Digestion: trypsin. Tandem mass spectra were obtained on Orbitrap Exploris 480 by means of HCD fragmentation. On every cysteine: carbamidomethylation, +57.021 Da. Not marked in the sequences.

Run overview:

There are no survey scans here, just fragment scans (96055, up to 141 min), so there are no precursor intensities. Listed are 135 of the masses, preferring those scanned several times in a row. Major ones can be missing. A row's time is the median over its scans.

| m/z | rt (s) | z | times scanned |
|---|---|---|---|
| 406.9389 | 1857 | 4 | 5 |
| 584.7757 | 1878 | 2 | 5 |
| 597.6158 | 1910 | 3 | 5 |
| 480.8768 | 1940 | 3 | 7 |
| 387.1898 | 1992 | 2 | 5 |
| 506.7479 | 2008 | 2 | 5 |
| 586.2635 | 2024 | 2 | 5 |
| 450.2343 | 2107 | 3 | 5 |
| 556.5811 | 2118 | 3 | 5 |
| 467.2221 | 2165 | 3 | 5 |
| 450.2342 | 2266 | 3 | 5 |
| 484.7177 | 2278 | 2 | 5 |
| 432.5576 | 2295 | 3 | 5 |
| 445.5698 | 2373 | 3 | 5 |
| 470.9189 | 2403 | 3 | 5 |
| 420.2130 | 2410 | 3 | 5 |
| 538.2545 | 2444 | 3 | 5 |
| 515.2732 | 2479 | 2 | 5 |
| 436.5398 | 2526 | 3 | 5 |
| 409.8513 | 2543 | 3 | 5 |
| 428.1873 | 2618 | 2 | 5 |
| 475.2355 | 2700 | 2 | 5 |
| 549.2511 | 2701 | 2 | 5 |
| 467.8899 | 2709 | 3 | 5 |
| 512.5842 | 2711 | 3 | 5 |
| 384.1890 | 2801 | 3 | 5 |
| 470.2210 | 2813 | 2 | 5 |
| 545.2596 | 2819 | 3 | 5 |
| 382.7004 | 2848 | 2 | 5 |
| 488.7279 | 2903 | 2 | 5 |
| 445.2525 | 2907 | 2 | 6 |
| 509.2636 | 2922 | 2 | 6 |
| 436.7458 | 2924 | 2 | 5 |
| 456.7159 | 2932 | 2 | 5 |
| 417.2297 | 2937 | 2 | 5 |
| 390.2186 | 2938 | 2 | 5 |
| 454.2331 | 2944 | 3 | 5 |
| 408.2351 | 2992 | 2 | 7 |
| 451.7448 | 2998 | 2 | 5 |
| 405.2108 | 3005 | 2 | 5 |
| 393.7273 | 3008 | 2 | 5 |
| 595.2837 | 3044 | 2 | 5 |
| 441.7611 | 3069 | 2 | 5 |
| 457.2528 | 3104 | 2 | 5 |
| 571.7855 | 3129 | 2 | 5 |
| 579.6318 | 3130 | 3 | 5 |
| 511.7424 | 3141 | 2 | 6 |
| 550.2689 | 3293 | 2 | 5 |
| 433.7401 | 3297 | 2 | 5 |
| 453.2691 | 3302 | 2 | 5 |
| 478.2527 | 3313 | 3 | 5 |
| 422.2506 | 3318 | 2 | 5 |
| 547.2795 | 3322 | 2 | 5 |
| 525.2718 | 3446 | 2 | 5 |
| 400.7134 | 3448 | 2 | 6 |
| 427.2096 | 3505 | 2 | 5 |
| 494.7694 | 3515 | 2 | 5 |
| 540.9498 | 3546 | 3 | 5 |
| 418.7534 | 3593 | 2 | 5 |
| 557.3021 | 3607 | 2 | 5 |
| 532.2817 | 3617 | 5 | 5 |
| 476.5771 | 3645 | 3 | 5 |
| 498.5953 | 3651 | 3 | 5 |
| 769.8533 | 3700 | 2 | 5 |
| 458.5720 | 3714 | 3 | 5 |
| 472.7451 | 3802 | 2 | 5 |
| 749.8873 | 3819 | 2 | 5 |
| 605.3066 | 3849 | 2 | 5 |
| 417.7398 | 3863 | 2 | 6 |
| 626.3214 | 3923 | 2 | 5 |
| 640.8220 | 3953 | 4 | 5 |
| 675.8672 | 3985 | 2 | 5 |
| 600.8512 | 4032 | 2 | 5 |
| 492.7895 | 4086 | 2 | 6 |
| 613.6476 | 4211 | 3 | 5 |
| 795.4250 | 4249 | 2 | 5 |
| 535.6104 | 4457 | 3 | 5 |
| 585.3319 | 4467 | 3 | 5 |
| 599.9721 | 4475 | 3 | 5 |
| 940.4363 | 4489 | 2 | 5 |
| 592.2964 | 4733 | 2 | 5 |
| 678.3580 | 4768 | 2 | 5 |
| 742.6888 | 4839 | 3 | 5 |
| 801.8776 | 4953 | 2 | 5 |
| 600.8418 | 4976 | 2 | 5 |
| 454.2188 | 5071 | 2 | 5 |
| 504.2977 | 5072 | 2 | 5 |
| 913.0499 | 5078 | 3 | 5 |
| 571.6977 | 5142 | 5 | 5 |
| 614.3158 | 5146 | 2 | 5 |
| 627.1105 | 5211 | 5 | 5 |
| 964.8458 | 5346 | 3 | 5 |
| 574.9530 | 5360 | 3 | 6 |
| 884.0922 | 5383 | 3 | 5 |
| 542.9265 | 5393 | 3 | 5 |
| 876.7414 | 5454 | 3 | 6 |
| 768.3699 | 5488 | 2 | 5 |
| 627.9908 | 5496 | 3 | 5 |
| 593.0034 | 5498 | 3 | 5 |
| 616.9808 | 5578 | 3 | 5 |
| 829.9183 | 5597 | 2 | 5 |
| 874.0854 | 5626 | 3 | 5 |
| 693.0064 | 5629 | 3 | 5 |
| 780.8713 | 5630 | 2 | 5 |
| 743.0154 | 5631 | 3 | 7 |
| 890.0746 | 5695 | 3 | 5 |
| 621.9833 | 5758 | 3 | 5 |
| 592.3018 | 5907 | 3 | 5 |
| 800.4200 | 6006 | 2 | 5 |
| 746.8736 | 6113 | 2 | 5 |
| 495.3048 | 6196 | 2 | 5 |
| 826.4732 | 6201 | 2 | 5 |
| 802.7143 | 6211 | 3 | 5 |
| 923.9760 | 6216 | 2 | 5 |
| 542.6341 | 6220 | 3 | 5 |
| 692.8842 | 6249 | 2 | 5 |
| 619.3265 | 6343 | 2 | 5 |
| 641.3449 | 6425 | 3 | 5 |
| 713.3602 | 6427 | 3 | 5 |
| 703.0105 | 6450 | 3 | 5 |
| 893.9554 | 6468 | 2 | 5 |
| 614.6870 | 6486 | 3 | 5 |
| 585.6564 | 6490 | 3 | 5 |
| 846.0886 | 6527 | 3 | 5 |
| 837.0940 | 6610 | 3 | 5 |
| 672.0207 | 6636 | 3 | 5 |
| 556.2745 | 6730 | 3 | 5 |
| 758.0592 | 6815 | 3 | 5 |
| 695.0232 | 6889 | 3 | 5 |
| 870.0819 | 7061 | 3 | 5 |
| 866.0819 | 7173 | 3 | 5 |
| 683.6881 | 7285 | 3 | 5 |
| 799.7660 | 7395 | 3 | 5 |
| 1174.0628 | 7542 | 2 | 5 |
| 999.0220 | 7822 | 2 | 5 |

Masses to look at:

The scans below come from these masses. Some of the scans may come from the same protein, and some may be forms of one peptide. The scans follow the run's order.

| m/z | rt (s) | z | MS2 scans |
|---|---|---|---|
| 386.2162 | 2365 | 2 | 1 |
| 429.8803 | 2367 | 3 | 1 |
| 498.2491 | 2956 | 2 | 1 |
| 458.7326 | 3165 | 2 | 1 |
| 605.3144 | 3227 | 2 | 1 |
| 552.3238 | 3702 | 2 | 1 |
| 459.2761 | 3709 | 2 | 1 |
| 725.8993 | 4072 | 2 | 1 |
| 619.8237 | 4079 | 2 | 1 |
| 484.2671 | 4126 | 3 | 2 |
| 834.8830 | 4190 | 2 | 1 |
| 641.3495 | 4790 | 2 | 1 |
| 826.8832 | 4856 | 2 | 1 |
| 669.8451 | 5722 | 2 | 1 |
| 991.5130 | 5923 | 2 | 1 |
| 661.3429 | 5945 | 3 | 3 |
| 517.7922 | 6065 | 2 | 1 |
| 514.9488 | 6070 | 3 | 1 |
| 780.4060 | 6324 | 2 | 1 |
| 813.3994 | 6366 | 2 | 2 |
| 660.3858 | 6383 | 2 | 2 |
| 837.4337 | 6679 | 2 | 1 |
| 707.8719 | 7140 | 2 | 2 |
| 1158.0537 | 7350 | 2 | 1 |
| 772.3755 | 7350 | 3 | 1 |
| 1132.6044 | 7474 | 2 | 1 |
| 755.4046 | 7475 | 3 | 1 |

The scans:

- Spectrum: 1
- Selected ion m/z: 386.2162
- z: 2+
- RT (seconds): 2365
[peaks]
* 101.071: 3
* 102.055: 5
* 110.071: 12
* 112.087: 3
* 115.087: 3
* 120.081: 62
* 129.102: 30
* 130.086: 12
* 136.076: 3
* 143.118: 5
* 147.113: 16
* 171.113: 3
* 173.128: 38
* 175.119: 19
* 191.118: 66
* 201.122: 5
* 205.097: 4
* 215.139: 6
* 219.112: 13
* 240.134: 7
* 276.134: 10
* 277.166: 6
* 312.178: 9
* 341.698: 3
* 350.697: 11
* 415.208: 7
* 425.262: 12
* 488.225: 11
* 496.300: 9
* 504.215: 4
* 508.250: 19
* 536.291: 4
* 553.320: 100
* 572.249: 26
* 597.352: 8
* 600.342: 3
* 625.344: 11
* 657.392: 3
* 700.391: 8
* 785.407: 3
Interpretation: AFGALHR
Match confidence: 95%
From: Lyase (RL0443, Q1MM68, Rhizobium johnstonii)
Fragment ions: 110.071 = imm. H, 112.087 = imm. R-NH3, 120.081 = imm. F, 175.119 = y1, 191.118 = a2, 205.097 = int(FG), 219.112 = b2, 276.134 = b3, 277.166 = y5++, 312.178 = y2, 350.697 = y6++, 425.262 = y3, 496.300 = y4, 536.291 = y5-NH3, 553.320 = y5, 700.391 = y6

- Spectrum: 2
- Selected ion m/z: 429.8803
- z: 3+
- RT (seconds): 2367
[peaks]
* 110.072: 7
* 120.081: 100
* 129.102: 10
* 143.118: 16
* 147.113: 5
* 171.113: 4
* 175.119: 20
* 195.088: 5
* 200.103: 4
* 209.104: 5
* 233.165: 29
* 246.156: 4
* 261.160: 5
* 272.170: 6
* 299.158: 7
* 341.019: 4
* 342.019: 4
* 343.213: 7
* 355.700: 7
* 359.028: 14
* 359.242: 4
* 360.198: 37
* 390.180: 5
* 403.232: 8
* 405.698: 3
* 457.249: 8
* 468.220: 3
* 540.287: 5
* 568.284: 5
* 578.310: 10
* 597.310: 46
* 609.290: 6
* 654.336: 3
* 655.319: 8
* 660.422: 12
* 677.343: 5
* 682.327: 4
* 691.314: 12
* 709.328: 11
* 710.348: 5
Interpretation: WGQTAFGFFAR
Match confidence: 35%
From: DeoR family transcriptional regulator (agaR, A0A7R7YKG0, Thermus thermophilus), if the peptide is right
Fragment ions: 120.081 = imm. F, 175.119 = y1, 246.156 = y2, 299.158 = y5++, 540.287 = y4, 597.310 = y5, 691.314 = b6

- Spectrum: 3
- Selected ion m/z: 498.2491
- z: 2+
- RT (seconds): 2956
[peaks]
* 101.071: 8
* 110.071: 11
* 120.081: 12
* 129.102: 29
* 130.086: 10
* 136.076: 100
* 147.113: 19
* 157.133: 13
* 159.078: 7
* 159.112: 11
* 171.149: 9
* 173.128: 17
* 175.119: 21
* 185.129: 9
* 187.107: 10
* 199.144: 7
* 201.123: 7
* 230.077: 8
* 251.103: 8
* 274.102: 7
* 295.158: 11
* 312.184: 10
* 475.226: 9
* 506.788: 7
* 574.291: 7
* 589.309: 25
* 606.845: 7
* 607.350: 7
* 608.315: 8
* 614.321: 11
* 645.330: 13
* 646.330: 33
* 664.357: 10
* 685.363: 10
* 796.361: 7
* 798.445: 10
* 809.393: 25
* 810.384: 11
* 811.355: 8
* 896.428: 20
Interpretation: VSYGPGPYR
Match confidence: 99%
From: Lyase (RL0443, Q1MM68, Rhizobium johnstonii)
Fragment ions: 136.076 = imm. Y, 159.112 = a2, 175.119 = y1, 187.107 = b2, 251.103 = int(SY), 295.158 = y5++, 475.226 = y4-NH3, 589.309 = y5, 646.330 = y6, 809.393 = y7, 896.428 = y8

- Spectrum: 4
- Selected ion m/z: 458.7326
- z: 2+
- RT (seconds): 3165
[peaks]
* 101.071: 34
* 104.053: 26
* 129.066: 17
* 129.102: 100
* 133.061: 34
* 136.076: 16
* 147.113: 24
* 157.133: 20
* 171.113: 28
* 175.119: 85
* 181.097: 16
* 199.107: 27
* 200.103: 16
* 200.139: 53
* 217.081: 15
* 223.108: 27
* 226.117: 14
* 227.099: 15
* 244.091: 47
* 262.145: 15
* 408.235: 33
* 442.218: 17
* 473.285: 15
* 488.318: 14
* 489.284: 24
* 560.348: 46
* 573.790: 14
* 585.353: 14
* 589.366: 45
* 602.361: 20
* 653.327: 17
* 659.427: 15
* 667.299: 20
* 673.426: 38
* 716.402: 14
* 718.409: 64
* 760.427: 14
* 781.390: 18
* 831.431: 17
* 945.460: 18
Interpretation: not identified

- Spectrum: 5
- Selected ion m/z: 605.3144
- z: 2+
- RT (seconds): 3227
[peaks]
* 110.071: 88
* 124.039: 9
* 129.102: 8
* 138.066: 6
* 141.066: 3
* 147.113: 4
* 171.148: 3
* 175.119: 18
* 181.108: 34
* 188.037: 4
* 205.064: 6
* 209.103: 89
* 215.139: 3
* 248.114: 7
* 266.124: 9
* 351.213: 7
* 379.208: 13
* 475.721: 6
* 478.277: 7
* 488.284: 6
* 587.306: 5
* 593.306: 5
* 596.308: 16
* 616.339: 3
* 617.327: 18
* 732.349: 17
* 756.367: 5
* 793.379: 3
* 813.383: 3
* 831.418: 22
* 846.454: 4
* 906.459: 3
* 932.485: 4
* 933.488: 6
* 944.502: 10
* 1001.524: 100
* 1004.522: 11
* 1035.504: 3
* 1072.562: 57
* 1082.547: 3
Interpretation: HAGLVDEAIER
Match confidence: 99%
From: Lyase (RL0443, Q1MM68, Rhizobium johnstonii)
Fragment ions: 110.071 = imm. H, 175.119 = y1, 181.108 = a2, 209.103 = b2, 248.114 = b3-H2O, 266.124 = b3, 351.213 = a4, 379.208 = b4, 478.277 = b5, 488.284 = y4, 593.306 = b6, 596.308 = p-H2O++, 617.327 = y5, 732.349 = y6, 793.379 = b8, 831.418 = y7, 906.459 = b9, 944.502 = y8, 1001.524 = y9, 1035.504 = b10, 1072.562 = y10

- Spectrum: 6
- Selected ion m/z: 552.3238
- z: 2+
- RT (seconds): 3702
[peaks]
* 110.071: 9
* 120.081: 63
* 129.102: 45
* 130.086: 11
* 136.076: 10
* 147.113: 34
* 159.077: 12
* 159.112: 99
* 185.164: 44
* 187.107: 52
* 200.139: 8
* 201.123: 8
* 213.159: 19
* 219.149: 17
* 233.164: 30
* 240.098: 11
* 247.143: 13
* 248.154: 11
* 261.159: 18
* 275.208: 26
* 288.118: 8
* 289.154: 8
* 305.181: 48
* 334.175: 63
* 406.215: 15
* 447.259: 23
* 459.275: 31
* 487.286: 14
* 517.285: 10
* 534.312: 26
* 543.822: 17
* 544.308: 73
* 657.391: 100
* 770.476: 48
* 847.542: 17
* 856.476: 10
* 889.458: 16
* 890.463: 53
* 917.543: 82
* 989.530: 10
Interpretation: SVFIIGPDKK
Match confidence: 99%
From: Thioredoxin peroxidase (RL2003, Q1MHR5, Rhizobium johnstonii)
Fragment ions: 120.081 = imm. F, 129.102 = y1-H2O, 130.086 = y1-NH3, 147.113 = y1, 159.112 = a2, 187.107 = b2, 219.149 = int(VF-CO), 233.164 = int(FI-CO), 247.143 = int(VF), 261.159 = int(FI), 275.208 = y2, 334.175 = b3, 447.259 = b4, 459.275 = y8++, 487.286 = y4, 544.308 = y5, 657.391 = y6, 770.476 = y7, 917.543 = y8

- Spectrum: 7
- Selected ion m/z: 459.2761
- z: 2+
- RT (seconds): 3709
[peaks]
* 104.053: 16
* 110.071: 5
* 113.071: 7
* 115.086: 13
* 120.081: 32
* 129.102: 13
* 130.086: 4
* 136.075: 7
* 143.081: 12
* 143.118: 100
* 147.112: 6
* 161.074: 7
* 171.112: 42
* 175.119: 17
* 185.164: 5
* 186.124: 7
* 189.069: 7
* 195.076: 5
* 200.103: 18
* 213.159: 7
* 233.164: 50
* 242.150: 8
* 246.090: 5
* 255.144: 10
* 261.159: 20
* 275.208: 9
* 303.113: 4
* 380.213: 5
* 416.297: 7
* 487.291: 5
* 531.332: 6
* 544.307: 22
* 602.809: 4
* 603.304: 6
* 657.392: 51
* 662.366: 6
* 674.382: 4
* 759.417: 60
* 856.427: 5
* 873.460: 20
Relative to scan 6, the neutral mass is about 186.10 Da lighter. Shared peaks include that scan's y1, y2, y4, y5 and y6. Moved by the same mass: that scan's b4 to 261.159 (b2 here).
Interpretation: FIIGPDKK
Match confidence: 99%
From: Thioredoxin peroxidase (RL2003, Q1MHR5, Rhizobium johnstonii)
Fragment ions: 120.081 = imm. F, 129.102 = y1-H2O, 130.086 = y1-NH3, 147.112 = y1, 233.164 = a2, 261.159 = b2, 275.208 = y2, 487.291 = y4, 544.307 = y5, 657.392 = y6

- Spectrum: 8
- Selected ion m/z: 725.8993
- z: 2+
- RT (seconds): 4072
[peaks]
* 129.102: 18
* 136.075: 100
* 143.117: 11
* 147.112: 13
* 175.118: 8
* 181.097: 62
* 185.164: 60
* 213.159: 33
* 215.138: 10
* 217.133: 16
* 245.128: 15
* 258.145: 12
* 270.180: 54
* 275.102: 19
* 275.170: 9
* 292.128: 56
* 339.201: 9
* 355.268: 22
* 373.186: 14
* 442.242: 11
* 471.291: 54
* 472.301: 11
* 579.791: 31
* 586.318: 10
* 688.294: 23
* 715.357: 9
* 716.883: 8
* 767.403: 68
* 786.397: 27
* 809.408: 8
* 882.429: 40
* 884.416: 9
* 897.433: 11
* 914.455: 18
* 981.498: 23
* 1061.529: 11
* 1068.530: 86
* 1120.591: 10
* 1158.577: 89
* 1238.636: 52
Interpretation: VIGISVDPVESHAK
Match confidence: 99%
From: Thioredoxin peroxidase (RL2003, Q1MHR5, Rhizobium johnstonii)
Fragment ions: 129.102 = y1-H2O, 147.112 = y1, 185.164 = a2, 213.159 = b2, 258.145 = int(GIS), 270.180 = b3, 442.242 = y4, 767.403 = y7, 882.429 = y8, 981.498 = y9, 1068.530 = y10, 1238.636 = y12
Probable second peptide in the scan: YQPFQAEDPVQK (2+, m/z 725.36): 275.170 = y2, 292.128 = b2, 471.291 = y4, 586.318 = y5, 715.357 = y6, 786.397 = y7, 914.455 = y8, 1061.529 = y9, 1158.577 = y10

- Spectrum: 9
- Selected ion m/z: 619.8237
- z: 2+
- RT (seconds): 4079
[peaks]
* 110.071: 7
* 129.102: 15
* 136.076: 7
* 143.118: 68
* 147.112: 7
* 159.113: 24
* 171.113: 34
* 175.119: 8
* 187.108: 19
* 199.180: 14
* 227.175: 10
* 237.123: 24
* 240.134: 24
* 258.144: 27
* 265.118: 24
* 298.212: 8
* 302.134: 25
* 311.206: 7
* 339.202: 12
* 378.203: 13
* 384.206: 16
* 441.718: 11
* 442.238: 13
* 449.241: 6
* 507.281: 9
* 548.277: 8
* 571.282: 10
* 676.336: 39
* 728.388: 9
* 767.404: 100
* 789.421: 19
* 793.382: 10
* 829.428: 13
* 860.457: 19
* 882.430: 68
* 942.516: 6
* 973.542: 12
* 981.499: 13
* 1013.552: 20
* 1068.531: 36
Compared with scan 8, this peptide measures about 212.15 Da lighter. Recurring here: scan 8's y1, y4, y7, y8, y9 and y10.
Interpretation: GISVDPVESHAK
Match confidence: 99%
From: Thioredoxin peroxidase (RL2003, Q1MHR5, Rhizobium johnstonii)
Fragment ions: 110.071 = imm. H, 129.102 = y1-H2O, 143.118 = a2, 147.112 = y1, 159.113 = int(SV-CO), 171.113 = b2, 187.108 = int(SV), 240.134 = b3-H2O, 258.144 = b3, 302.134 = int(SVD), 339.202 = b4-H2O, 384.206 = y7++, 441.718 = y8++, 442.238 = y4, 571.282 = y5, 767.404 = y7, 882.430 = y8, 981.499 = y9, 1068.531 = y10

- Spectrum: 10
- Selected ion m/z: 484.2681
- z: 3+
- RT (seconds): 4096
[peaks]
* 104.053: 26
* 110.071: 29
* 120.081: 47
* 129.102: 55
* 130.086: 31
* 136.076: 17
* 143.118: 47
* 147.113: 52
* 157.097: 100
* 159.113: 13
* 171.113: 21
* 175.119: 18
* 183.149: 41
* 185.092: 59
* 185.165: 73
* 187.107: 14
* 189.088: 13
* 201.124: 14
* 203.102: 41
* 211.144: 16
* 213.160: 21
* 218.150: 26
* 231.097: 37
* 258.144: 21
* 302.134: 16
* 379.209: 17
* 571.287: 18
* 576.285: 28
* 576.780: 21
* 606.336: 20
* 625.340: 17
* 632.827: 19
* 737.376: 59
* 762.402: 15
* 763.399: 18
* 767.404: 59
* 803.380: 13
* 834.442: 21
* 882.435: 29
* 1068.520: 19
Same neutral mass as scan 8, in a different charge state and at about the same time. The peaks in common include scan 8's b2, y1, y7 and y8.
Interpretation: VIGISVDPVESHAK
Match confidence: 99%
From: Thioredoxin peroxidase (RL2003, Q1MHR5, Rhizobium johnstonii)
Fragment ions: 110.071 = imm. H, 129.102 = y1-H2O, 130.086 = y1-NH3, 147.113 = y1, 185.165 = a2, 201.124 = y2-NH3, 213.160 = b2, 218.150 = y2, 258.144 = int(GIS), 302.134 = int(SVD), 571.287 = y5, 767.404 = y7, 882.435 = y8

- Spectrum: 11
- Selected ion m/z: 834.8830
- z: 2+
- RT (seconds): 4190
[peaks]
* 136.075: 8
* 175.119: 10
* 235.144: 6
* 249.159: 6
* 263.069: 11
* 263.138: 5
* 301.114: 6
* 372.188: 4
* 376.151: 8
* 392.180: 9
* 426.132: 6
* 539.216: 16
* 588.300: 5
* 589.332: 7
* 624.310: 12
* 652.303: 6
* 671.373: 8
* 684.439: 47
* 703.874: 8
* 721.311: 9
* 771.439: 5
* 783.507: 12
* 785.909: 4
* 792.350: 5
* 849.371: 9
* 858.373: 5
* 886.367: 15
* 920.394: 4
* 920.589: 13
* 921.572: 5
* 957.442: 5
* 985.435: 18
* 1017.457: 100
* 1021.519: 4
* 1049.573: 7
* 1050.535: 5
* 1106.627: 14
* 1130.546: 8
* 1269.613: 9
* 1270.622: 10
Interpretation: LYDM(ox)LPAGAGESSEGR
Match confidence: 99%
From: Thioredoxin peroxidase (RL2003, Q1MHR5, Rhizobium johnstonii)
Fragment ions: 136.075 = imm. Y, 175.119 = y1, 249.159 = a2, 263.069 = int(DM(ox)), 376.151 = int(DM(ox)L), 392.180 = b3, 426.132 = int(YDM(ox)), 539.216 = b4, 588.300 = b5-CH4SO, 624.310 = a5, 652.303 = b5, 721.311 = y7, 792.350 = y8, 849.371 = y9, 920.394 = y10, 1017.457 = y11, 1130.546 = y12
Probable second peptide in the scan: VYNDAGEHVPVTVLR (2+, m/z 834.94): 263.138 = b2, 684.439 = y6, 783.507 = y7, 886.367 = b8, 985.435 = b9, 1106.627 = y10

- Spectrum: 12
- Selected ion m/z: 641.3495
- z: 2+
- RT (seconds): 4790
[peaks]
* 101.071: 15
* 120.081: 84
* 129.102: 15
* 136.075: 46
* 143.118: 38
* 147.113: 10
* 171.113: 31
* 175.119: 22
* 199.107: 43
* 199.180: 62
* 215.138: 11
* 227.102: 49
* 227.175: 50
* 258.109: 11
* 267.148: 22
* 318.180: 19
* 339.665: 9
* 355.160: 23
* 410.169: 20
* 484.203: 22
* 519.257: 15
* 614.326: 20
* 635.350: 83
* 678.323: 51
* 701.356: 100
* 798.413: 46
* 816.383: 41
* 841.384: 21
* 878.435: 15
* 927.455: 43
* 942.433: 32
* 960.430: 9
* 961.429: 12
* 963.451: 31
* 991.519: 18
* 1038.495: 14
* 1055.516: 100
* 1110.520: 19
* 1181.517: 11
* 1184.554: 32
Interpretation: LILTYPM(ox)TTGR
Match confidence: 99%
From: Thioredoxin peroxidase (RL2003, Q1MHR5, Rhizobium johnstonii)
Fragment ions: 136.075 = imm. Y, 175.119 = y1, 199.180 = a2, 227.175 = b2, 339.665 = y6++, 519.257 = y9-H2O++, 614.326 = y6-CH4SO, 678.323 = y6, 841.384 = y7, 878.435 = y8-CH4SO, 942.433 = y8, 991.519 = y9-CH4SO, 1038.495 = y9-NH3, 1055.516 = y9
Probable second peptide in the scan: AVFFDPETQAR (2+, m/z 640.82): 171.113 = b2, 318.180 = b3, 701.356 = y6, 816.383 = y7, 963.451 = y8, 1110.520 = y9

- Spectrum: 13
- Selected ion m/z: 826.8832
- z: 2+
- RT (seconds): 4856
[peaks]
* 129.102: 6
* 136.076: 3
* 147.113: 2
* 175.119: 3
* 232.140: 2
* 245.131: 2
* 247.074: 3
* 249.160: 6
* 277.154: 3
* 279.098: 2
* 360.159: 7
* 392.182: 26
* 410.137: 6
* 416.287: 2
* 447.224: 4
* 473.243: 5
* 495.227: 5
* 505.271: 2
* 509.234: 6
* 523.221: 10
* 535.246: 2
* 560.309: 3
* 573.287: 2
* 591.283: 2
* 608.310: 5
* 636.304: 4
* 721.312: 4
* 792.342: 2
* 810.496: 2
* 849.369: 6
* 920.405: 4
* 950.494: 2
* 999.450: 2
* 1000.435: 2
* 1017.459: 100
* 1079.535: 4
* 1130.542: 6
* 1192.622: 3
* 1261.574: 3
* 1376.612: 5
Relative to scan 11, this peptide measures about 16.00 Da lighter. Recurring here: scan 11's b3, y1, y7, y8, y9, y10, y11 and y12. Moved by the same mass: that scan's b4 to 523.221, b5 to 636.304.
Interpretation: LYDMLPAGAGESSEGR
Match confidence: 99%
From: Thioredoxin peroxidase (RL2003, Q1MHR5, Rhizobium johnstonii)
Fragment ions: 136.076 = imm. Y, 175.119 = y1, 232.140 = y2, 245.131 = int(ML), 247.074 = int(DM), 249.160 = a2, 277.154 = b2, 279.098 = int(YD), 360.159 = int(DML), 392.182 = b3, 410.137 = int(YDM), 495.227 = a4, 509.234 = y11++, 523.221 = b4, 535.246 = y5, 608.310 = a5, 636.304 = b5, 721.312 = y7, 792.342 = y8, 849.369 = y9, 920.405 = y10, 999.450 = y11-H2O, 1000.435 = y11-NH3, 1017.459 = y11, 1130.542 = y12, 1261.574 = y13, 1376.612 = y14

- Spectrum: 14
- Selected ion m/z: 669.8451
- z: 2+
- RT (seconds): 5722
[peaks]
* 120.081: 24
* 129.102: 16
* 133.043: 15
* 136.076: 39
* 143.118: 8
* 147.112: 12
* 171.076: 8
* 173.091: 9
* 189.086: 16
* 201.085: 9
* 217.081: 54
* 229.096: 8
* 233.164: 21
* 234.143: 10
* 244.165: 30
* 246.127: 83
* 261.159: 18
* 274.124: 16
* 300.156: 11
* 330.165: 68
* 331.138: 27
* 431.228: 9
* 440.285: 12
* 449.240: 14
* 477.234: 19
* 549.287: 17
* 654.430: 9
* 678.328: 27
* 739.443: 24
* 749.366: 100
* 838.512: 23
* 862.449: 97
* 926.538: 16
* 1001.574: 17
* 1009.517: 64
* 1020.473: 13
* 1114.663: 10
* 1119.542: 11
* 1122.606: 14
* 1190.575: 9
Interpretation: TDLFLAESDLSK
Match confidence: 99%
From: Lyase (RL0443, Q1MM68, Rhizobium johnstonii)
Fragment ions: 120.081 = imm. F, 129.102 = y1-H2O, 147.112 = y1, 173.091 = int(AE-CO), 189.086 = a2, 201.085 = int(AE), 217.081 = b2, 233.164 = int(LF-CO), 234.143 = y2, 261.159 = int(LF), 330.165 = b3, 449.240 = a4, 477.234 = b4, 549.287 = y5, 678.328 = y6, 749.366 = y7, 862.449 = y8, 1009.517 = y9, 1122.606 = y10
Probable second peptide in the scan: CIGLPGDHIQVTDGVLYVNGKPVPK (4+, m/z 669.86): 244.165 = y2, 440.285 = y4, 739.443 = y7, 838.512 = y8, 1001.574 = y9, 1114.663 = y10

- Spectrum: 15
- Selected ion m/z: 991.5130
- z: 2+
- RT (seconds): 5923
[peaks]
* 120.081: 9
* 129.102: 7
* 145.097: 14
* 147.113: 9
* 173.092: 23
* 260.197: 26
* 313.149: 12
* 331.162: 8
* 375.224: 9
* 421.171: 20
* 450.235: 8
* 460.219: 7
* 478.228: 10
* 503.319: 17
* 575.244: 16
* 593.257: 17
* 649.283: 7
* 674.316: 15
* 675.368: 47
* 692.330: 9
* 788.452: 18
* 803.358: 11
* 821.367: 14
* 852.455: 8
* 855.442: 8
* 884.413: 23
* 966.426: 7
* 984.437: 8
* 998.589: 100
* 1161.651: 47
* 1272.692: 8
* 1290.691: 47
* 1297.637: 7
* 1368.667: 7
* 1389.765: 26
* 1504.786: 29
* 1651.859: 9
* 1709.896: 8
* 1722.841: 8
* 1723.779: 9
Interpretation: TATGFDVEYPLIGDKDLK
Match confidence: 99%
From: Thioredoxin peroxidase (RL2003, Q1MHR5, Rhizobium johnstonii)
Fragment ions: 120.081 = imm. F, 129.102 = y1-H2O, 145.097 = a2, 147.113 = y1, 173.092 = b2, 260.197 = y2, 313.149 = b4-H2O, 331.162 = b4, 375.224 = y3, 421.171 = int(TGFD), 450.235 = a5, 460.219 = b5-H2O, 478.228 = b5, 503.319 = y4, 575.244 = b6-H2O, 593.257 = b6, 674.316 = b7-H2O, 675.368 = y6, 692.330 = b7, 788.452 = y7, 803.358 = b8-H2O, 821.367 = b8, 966.426 = b9-H2O, 984.437 = b9, 998.589 = y9, 1161.651 = y10, 1272.692 = y11-H2O, 1290.691 = y11, 1389.765 = y12, 1504.786 = y13, 1651.859 = y14

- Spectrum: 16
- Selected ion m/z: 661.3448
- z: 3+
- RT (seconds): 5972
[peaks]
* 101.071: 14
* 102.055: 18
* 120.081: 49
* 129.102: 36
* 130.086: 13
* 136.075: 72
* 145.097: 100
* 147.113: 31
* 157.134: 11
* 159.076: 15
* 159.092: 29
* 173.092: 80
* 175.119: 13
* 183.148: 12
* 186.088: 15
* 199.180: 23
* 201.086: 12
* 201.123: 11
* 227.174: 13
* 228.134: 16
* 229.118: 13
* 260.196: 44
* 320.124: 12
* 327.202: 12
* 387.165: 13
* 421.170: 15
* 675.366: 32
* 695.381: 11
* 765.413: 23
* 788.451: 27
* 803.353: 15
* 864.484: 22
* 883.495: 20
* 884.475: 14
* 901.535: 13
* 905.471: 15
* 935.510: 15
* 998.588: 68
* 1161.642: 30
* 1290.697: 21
The same neutral mass as scan 15, in a different charge state. Recurring here: scan 15's b2, y1, y2, y6, y7, y9, y10 and y11.
Interpretation: TATGFDVEYPLIGDKDLK
Match confidence: 99%
From: Thioredoxin peroxidase (RL2003, Q1MHR5, Rhizobium johnstonii)
Fragment ions: 102.055 = imm. E, 120.081 = imm. F, 129.102 = y1-H2O, 130.086 = y1-NH3, 136.075 = imm. Y, 145.097 = a2, 147.113 = y1, 159.076 = int(TG), 173.092 = b2, 199.180 = int(LI-CO), 201.123 = int(VE-CO), 227.174 = int(LI), 229.118 = int(VE), 260.196 = y2, 320.124 = int(GFD), 421.170 = int(TGFD), 675.366 = y6, 695.381 = y12++, 788.451 = y7, 803.353 = b8-H2O, 901.535 = y8, 905.471 = y16++, 998.588 = y9, 1161.642 = y10, 1290.697 = y11

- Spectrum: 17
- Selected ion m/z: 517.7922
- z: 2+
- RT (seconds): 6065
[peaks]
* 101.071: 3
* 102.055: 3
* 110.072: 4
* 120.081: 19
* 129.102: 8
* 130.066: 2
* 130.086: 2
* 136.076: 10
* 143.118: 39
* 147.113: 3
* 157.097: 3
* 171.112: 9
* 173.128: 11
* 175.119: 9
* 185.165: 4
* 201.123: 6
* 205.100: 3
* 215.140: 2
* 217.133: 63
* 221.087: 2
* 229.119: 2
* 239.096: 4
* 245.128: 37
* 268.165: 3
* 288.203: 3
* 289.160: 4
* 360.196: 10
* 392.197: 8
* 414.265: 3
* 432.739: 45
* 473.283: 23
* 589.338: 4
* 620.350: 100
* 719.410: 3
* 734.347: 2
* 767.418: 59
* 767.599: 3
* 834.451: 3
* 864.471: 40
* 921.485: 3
Interpretation: GIPFFINAR
Match confidence: 99%
From: Lyase (RL0443, Q1MM68, Rhizobium johnstonii)
Fragment ions: 120.081 = imm. F, 143.118 = a2, 171.112 = b2, 175.119 = y1, 217.133 = int(PF-CO), 245.128 = int(PF), 268.165 = b3, 360.196 = y3, 392.197 = int(PFF), 432.739 = y7++, 473.283 = y4, 620.350 = y5, 767.418 = y6, 864.471 = y7

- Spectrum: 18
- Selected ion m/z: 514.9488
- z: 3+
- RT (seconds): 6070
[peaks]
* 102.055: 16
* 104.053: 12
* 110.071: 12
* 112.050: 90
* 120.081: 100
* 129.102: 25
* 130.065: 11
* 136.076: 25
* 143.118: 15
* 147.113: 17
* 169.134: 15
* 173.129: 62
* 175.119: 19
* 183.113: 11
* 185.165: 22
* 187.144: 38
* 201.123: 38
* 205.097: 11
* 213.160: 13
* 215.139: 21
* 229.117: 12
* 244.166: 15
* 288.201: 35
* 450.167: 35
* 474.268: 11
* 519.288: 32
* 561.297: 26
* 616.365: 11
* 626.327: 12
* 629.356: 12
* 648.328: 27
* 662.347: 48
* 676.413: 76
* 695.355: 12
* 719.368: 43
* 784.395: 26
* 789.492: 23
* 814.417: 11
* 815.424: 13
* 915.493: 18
Interpretation: FGSFDTVLPYLRK
Match confidence: 85%
From: Thioredoxin peroxidase (RL2003, Q1MHR5, Rhizobium johnstonii)
Fragment ions: 120.081 = imm. F, 129.102 = y1-H2O, 136.076 = imm. Y, 147.113 = y1, 205.097 = b2, 676.413 = y5, 789.492 = y6
Probable second peptide in the scan: HFLDLSAVTSADLR (3+, m/z 515.61): 175.119 = y1, 288.201 = y2, 474.268 = y4, 561.297 = y5, 626.327 = b5, 662.347 = y6, 784.395 = b7

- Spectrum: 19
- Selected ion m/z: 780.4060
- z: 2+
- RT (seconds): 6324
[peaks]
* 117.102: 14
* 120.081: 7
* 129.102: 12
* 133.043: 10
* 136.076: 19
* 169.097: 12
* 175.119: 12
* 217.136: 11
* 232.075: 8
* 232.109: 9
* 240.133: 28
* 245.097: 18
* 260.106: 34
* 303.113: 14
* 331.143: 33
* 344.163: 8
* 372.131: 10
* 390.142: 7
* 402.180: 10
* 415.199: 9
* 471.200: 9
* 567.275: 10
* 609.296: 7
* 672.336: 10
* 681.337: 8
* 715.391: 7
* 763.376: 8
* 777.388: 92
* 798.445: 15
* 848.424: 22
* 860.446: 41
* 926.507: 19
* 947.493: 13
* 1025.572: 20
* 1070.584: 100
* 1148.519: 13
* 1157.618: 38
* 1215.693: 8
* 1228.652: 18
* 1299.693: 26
Interpretation: VCAASPLPVNIMMR isolated at M+1
Match confidence: 90%
From: Lyase (RL0443, Q1MM68, Rhizobium johnstonii)
Fragment ions: 133.043 = imm. C(cam), 175.119 = y1, 232.075 = int(CA), 232.109 = a2, 260.106 = b2, 303.113 = int(CAA), 331.143 = b3, 390.142 = int(CAAS), 402.180 = b4, 471.200 = b5-H2O, 681.337 = b7-H2O, 860.446 = y7, 1070.584 = y9, 1157.618 = y10, 1228.652 = y11, 1299.693 = y12

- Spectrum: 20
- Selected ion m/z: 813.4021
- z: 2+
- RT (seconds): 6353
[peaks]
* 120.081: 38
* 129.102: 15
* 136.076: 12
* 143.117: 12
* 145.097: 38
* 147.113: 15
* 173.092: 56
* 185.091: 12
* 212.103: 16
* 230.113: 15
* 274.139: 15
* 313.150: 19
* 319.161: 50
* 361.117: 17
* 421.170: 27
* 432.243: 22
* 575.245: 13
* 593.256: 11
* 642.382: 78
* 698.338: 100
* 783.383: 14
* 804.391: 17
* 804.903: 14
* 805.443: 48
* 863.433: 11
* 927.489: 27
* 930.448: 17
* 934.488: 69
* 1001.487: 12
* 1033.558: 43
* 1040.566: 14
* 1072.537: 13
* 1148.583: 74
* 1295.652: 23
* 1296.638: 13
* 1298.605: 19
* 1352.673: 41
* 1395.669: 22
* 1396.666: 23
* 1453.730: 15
Compared with scan 15, the neutral mass is about 356.22 Da lighter. Shared peaks include that scan's b2, b6 and y1. Moved by the same mass: scan 15's y9 to 642.382 (y6 here), y10 to 805.443 (y7 here), y11 to 934.488 (y8 here), y12 to 1033.558 (y9 here), y13 to 1148.583 (y10 here).
Interpretation: TATGFDVEYPLIGDK
Match confidence: 99%
From: Thioredoxin peroxidase (RL2003, Q1MHR5, Rhizobium johnstonii)
Fragment ions: 120.081 = imm. F, 129.102 = y1-H2O, 136.076 = imm. Y, 145.097 = a2, 147.113 = y1, 173.092 = b2, 212.103 = int(ATG-H2O), 230.113 = int(ATG), 274.139 = b3, 313.150 = b4-H2O, 319.161 = y3, 421.170 = int(TGFD), 432.243 = y4, 575.245 = b6-H2O, 593.256 = b6, 642.382 = y6, 805.443 = y7, 934.488 = y8, 1033.558 = y9, 1148.583 = y10, 1295.652 = y11, 1352.673 = y12, 1453.730 = y13

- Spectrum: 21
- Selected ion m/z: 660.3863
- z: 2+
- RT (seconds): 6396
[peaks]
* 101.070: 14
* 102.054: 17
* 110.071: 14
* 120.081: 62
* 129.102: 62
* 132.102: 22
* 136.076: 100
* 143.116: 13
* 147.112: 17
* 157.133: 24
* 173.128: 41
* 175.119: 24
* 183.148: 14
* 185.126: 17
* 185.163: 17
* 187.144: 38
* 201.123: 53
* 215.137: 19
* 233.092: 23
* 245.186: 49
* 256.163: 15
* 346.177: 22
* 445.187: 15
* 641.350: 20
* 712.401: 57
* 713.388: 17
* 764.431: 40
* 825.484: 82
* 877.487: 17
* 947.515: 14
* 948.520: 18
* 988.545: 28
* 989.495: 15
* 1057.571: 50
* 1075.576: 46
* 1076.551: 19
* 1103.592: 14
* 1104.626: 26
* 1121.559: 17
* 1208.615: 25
Interpretation: LKQEAAAIYSLL
Match confidence: 90%
From: Lyase (RL0443, Q1MM68, Rhizobium johnstonii)
Fragment ions: 101.070 = imm. Q, 102.054 = imm. E, 132.102 = y1, 136.076 = imm. Y, 245.186 = y2, 256.163 = int(AAI), 712.401 = b7, 825.484 = b8, 988.545 = b9, 1057.571 = b10-H2O, 1075.576 = b10

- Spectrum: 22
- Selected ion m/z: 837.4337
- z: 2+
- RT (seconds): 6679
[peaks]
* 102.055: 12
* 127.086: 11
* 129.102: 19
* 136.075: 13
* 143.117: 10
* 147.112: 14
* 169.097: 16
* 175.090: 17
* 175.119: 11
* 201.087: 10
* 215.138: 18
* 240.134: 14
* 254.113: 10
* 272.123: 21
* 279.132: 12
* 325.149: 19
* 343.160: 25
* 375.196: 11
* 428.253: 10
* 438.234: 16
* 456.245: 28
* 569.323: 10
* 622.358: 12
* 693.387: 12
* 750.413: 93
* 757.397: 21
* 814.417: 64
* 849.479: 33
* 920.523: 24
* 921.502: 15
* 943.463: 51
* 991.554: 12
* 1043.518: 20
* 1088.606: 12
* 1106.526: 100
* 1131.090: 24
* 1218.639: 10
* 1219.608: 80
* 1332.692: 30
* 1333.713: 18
Interpretation: unidentified
A peptide near this m/z would explain some peaks: AMENLLQKDPSINVIHTINEPAAVGAYQALK (4+, m/z 837.95): 147.112 = y1, 622.358 = y5, 750.413 = y7, 849.479 = y8, 920.523 = y9, 991.554 = y10, 1043.518 = b9, 1088.606 = y11

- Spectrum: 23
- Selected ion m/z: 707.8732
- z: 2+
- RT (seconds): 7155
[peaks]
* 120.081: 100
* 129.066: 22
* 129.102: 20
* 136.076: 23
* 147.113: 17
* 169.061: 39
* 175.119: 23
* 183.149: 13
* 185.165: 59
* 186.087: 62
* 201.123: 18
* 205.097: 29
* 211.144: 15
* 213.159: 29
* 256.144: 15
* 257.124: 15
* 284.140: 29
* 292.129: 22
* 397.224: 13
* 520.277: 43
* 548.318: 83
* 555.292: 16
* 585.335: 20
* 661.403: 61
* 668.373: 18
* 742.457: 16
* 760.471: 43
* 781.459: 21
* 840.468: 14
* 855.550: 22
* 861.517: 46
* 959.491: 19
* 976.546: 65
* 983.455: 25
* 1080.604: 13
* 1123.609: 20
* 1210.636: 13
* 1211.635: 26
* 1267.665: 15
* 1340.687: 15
Against scan 18, the neutral mass is about 128.09 Da lighter. The peaks in common include that scan's b2. Shifted by that mass: that scan's y5 to 548.318 (y4 here), y6 to 661.403 (y5 here).
Interpretation: FGSFDTVLPYLR
Match confidence: 99%
From: Thioredoxin peroxidase (RL2003, Q1MHR5, Rhizobium johnstonii)
Fragment ions: 120.081 = imm. F, 136.076 = imm. Y, 175.119 = y1, 183.149 = int(LP-CO), 185.165 = int(VL-CO), 201.123 = int(TV), 205.097 = b2, 211.144 = int(LP), 213.159 = int(VL), 292.129 = b3, 548.318 = y4, 661.403 = y5, 760.471 = y6, 861.517 = y7, 976.546 = y8, 1123.609 = y9, 1210.636 = y10, 1267.665 = y11

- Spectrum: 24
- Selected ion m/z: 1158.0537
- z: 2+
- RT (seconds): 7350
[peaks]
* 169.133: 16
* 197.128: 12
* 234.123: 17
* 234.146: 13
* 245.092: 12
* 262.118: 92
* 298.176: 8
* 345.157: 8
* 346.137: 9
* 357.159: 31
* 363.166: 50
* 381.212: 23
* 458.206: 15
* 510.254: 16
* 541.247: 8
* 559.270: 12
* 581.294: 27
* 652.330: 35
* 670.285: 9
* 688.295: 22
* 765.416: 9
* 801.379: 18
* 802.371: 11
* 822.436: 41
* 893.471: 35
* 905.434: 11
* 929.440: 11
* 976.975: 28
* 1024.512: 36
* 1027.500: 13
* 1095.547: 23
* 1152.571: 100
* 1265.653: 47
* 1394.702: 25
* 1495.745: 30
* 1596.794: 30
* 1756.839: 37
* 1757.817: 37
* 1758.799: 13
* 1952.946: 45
Interpretation: NFTPVCTTELGAMAGLAAEFSK
Match confidence: 99%
From: Thioredoxin peroxidase (RL2003, Q1MHR5, Rhizobium johnstonii)
Fragment ions: 169.133 = int(PV-CO), 197.128 = int(PV), 234.123 = a2, 234.146 = y2, 245.092 = b2-NH3, 262.118 = b2, 298.176 = int(TPV), 345.157 = b3-H2O, 346.137 = b3-NH3, 357.159 = int(PVC), 363.166 = b3, 381.212 = y3, 458.206 = int(TPVC), 510.254 = y4, 581.294 = y5, 652.330 = y6, 688.295 = int(PVCTTE), 765.416 = y7, 822.436 = y8, 893.471 = y9, 976.975 = y19++, 1024.512 = y10, 1027.500 = y20++, 1095.547 = y11, 1152.571 = y12, 1265.653 = y13, 1394.702 = y14, 1495.745 = y15, 1596.794 = y16, 1756.839 = y17, 1952.946 = y19

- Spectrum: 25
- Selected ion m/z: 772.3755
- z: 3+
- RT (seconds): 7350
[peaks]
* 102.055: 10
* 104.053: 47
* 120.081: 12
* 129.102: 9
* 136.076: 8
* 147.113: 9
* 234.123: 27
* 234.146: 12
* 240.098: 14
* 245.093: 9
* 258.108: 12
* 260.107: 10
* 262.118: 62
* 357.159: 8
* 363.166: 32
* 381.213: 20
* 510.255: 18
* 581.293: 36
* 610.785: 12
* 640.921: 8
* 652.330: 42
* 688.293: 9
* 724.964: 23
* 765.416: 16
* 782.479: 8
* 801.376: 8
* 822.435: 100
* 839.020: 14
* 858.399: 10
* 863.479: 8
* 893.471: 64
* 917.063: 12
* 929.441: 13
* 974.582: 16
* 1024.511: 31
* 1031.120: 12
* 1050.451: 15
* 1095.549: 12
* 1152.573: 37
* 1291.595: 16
Same neutral mass as scan 24, at another charge and at about the same time. Shared peaks include scan 24's y5, y6, y7, y8, y9, y10, y11 and y12.
Interpretation: NFTPVCTTELGAMAGLAAEFSK
Match confidence: 99%
From: Thioredoxin peroxidase (RL2003, Q1MHR5, Rhizobium johnstonii)
Fragment ions: 102.055 = imm. E, 104.053 = imm. M, 120.081 = imm. F, 129.102 = y1-H2O, 147.113 = y1, 234.123 = a2, 234.146 = y2, 245.093 = b2-NH3, 260.107 = int(VC), 262.118 = b2, 357.159 = int(PVC), 363.166 = b3, 381.213 = y3, 510.255 = y4, 581.293 = y5, 652.330 = y6, 688.293 = int(PVCTTE), 765.416 = y7, 822.435 = y8, 893.471 = y9, 1024.511 = y10, 1050.451 = b9, 1095.549 = y11, 1152.573 = y12, 1291.595 = b12

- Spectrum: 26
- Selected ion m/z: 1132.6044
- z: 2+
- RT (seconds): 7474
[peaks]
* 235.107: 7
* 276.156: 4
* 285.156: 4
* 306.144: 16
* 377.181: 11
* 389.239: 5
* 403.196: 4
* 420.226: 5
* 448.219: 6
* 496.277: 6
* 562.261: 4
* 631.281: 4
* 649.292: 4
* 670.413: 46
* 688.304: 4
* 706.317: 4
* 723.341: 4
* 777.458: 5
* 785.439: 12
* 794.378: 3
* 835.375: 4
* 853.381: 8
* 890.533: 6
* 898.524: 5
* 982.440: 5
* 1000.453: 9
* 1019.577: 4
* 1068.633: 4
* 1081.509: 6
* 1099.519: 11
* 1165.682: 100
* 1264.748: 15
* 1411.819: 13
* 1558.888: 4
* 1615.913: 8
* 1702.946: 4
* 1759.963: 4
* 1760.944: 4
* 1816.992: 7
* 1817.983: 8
Interpretation: AYAAAGGSGFFVPGLIDPALIEK
Match confidence: 99%
From: Lyase (RL0443, Q1MM68, Rhizobium johnstonii)
Fragment ions: 235.107 = b2, 276.156 = y2, 306.144 = b3, 377.181 = b4, 389.239 = y3, 420.226 = a5, 448.219 = b5, 496.277 = int(PGLID), 562.261 = b7, 631.281 = b8-H2O, 649.292 = b8, 670.413 = y6, 688.304 = b9-H2O, 706.317 = b9, 785.439 = y7, 835.375 = b10-H2O, 853.381 = b10, 898.524 = y8, 982.440 = b11-H2O, 1000.453 = b11, 1068.633 = y10, 1081.509 = b12-H2O, 1099.519 = b12, 1165.682 = y11, 1264.748 = y12, 1411.819 = y13, 1558.888 = y14, 1615.913 = y15, 1702.946 = y16, 1759.963 = y17, 1816.992 = y18, 1817.983 = y18 isotope

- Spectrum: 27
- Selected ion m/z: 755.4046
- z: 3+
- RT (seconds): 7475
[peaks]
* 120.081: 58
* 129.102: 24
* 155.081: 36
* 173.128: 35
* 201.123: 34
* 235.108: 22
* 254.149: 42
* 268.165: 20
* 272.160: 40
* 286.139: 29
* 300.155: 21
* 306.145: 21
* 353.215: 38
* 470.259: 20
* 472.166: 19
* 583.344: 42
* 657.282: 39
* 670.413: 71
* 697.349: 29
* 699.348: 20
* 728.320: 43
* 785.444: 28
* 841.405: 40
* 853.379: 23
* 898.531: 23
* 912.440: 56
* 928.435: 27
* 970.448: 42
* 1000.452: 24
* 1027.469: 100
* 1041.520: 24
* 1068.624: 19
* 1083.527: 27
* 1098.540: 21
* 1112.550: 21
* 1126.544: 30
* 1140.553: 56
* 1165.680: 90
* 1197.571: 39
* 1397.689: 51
Same neutral mass as scan 26, at another charge and at about the same time. Recurring here: scan 26's b3, b10, b11, y6, y7, y8, y10 and y11.
Interpretation: AYAAAGGSGFFVPGLIDPALIEK
Match confidence: 90%
From: Lyase (RL0443, Q1MM68, Rhizobium johnstonii)
Fragment ions: 120.081 = imm. F, 129.102 = y1-H2O, 235.108 = b2, 254.149 = int(VPG), 268.165 = int(PGL), 306.145 = b3, 583.344 = y11++, 670.413 = y6, 785.444 = y7, 853.379 = b10, 898.531 = y8, 1000.452 = b11, 1068.624 = y10, 1165.680 = y11

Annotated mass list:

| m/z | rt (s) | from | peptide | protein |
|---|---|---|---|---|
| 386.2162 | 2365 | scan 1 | AFGALHR | Lyase (Q1MM68) |
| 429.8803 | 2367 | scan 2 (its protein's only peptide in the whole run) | WGQTAFGFFAR (only a guess) | agaR, if the peptide is right (rests on one peptide) |
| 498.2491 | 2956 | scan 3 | VSYGPGPYR | Lyase (Q1MM68) |
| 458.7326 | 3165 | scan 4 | not assigned | - |
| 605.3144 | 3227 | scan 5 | HAGLVDEAIER | Lyase (Q1MM68) |
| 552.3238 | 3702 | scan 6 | SVFIIGPDKK | Thioredoxin peroxidase (Q1MHR5) |
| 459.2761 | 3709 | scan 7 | FIIGPDKK | Thioredoxin peroxidase (Q1MHR5) |
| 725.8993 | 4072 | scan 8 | VIGISVDPVESHAK | Thioredoxin peroxidase (Q1MHR5) |
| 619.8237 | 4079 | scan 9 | GISVDPVESHAK | Thioredoxin peroxidase (Q1MHR5) |
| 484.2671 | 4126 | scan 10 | VIGISVDPVESHAK | Thioredoxin peroxidase (Q1MHR5) |
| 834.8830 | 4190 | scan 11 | LYDM(ox)LPAGAGESSEGR | Thioredoxin peroxidase (Q1MHR5) |
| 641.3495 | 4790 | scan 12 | LILTYPM(ox)TTGR | Thioredoxin peroxidase (Q1MHR5) |
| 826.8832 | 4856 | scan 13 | LYDMLPAGAGESSEGR | Thioredoxin peroxidase (Q1MHR5) |
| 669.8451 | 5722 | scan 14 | TDLFLAESDLSK | Lyase (Q1MM68) |
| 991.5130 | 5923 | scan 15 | TATGFDVEYPLIGDKDLK | Thioredoxin peroxidase (Q1MHR5) |
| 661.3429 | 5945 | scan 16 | TATGFDVEYPLIGDKDLK | Thioredoxin peroxidase (Q1MHR5) |
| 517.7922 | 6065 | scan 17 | GIPFFINAR | Lyase (Q1MM68) |
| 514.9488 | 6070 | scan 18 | FGSFDTVLPYLRK | Thioredoxin peroxidase (Q1MHR5) |
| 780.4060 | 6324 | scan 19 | VCAASPLPVNIMMR isolated at M+1 | Lyase (Q1MM68) |
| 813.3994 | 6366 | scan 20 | TATGFDVEYPLIGDK | Thioredoxin peroxidase (Q1MHR5) |
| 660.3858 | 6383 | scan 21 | LKQEAAAIYSLL | Lyase (Q1MM68) |
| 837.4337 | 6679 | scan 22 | not assigned | - |
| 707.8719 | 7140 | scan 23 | FGSFDTVLPYLR | Thioredoxin peroxidase (Q1MHR5) |
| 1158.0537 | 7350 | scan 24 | NFTPVCTTELGAMAGLAAEFSK | Thioredoxin peroxidase (Q1MHR5) |
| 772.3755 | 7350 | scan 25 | NFTPVCTTELGAMAGLAAEFSK | Thioredoxin peroxidase (Q1MHR5) |
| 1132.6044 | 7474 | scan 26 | AYAAAGGSGFFVPGLIDPALIEK | Lyase (Q1MM68) |
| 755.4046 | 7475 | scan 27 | AYAAAGGSGFFVPGLIDPALIEK | Lyase (Q1MM68) |

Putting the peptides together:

- Scans 1, 3, 5, 14, 17, 19, 21, 26 and 27: 8 peptides of Lyase (RL0443, Q1MM68, Rhizobium johnstonii). These scans cover residues 9-15, 144-175, 178-214, 231-239 and 245-256 of its 256 residues.
- Scans 6, 7, 8, 9, 10, 11, 12, 13, 15, 16, 18, 20, 23, 24 and 25: 11 peptides of Thioredoxin peroxidase (RL2003, Q1MHR5, Rhizobium johnstonii). These scans cover residues 40-61, 66-79, 86-103, 107-122, 132-141, 144-154 and 201-213 of its 219 residues.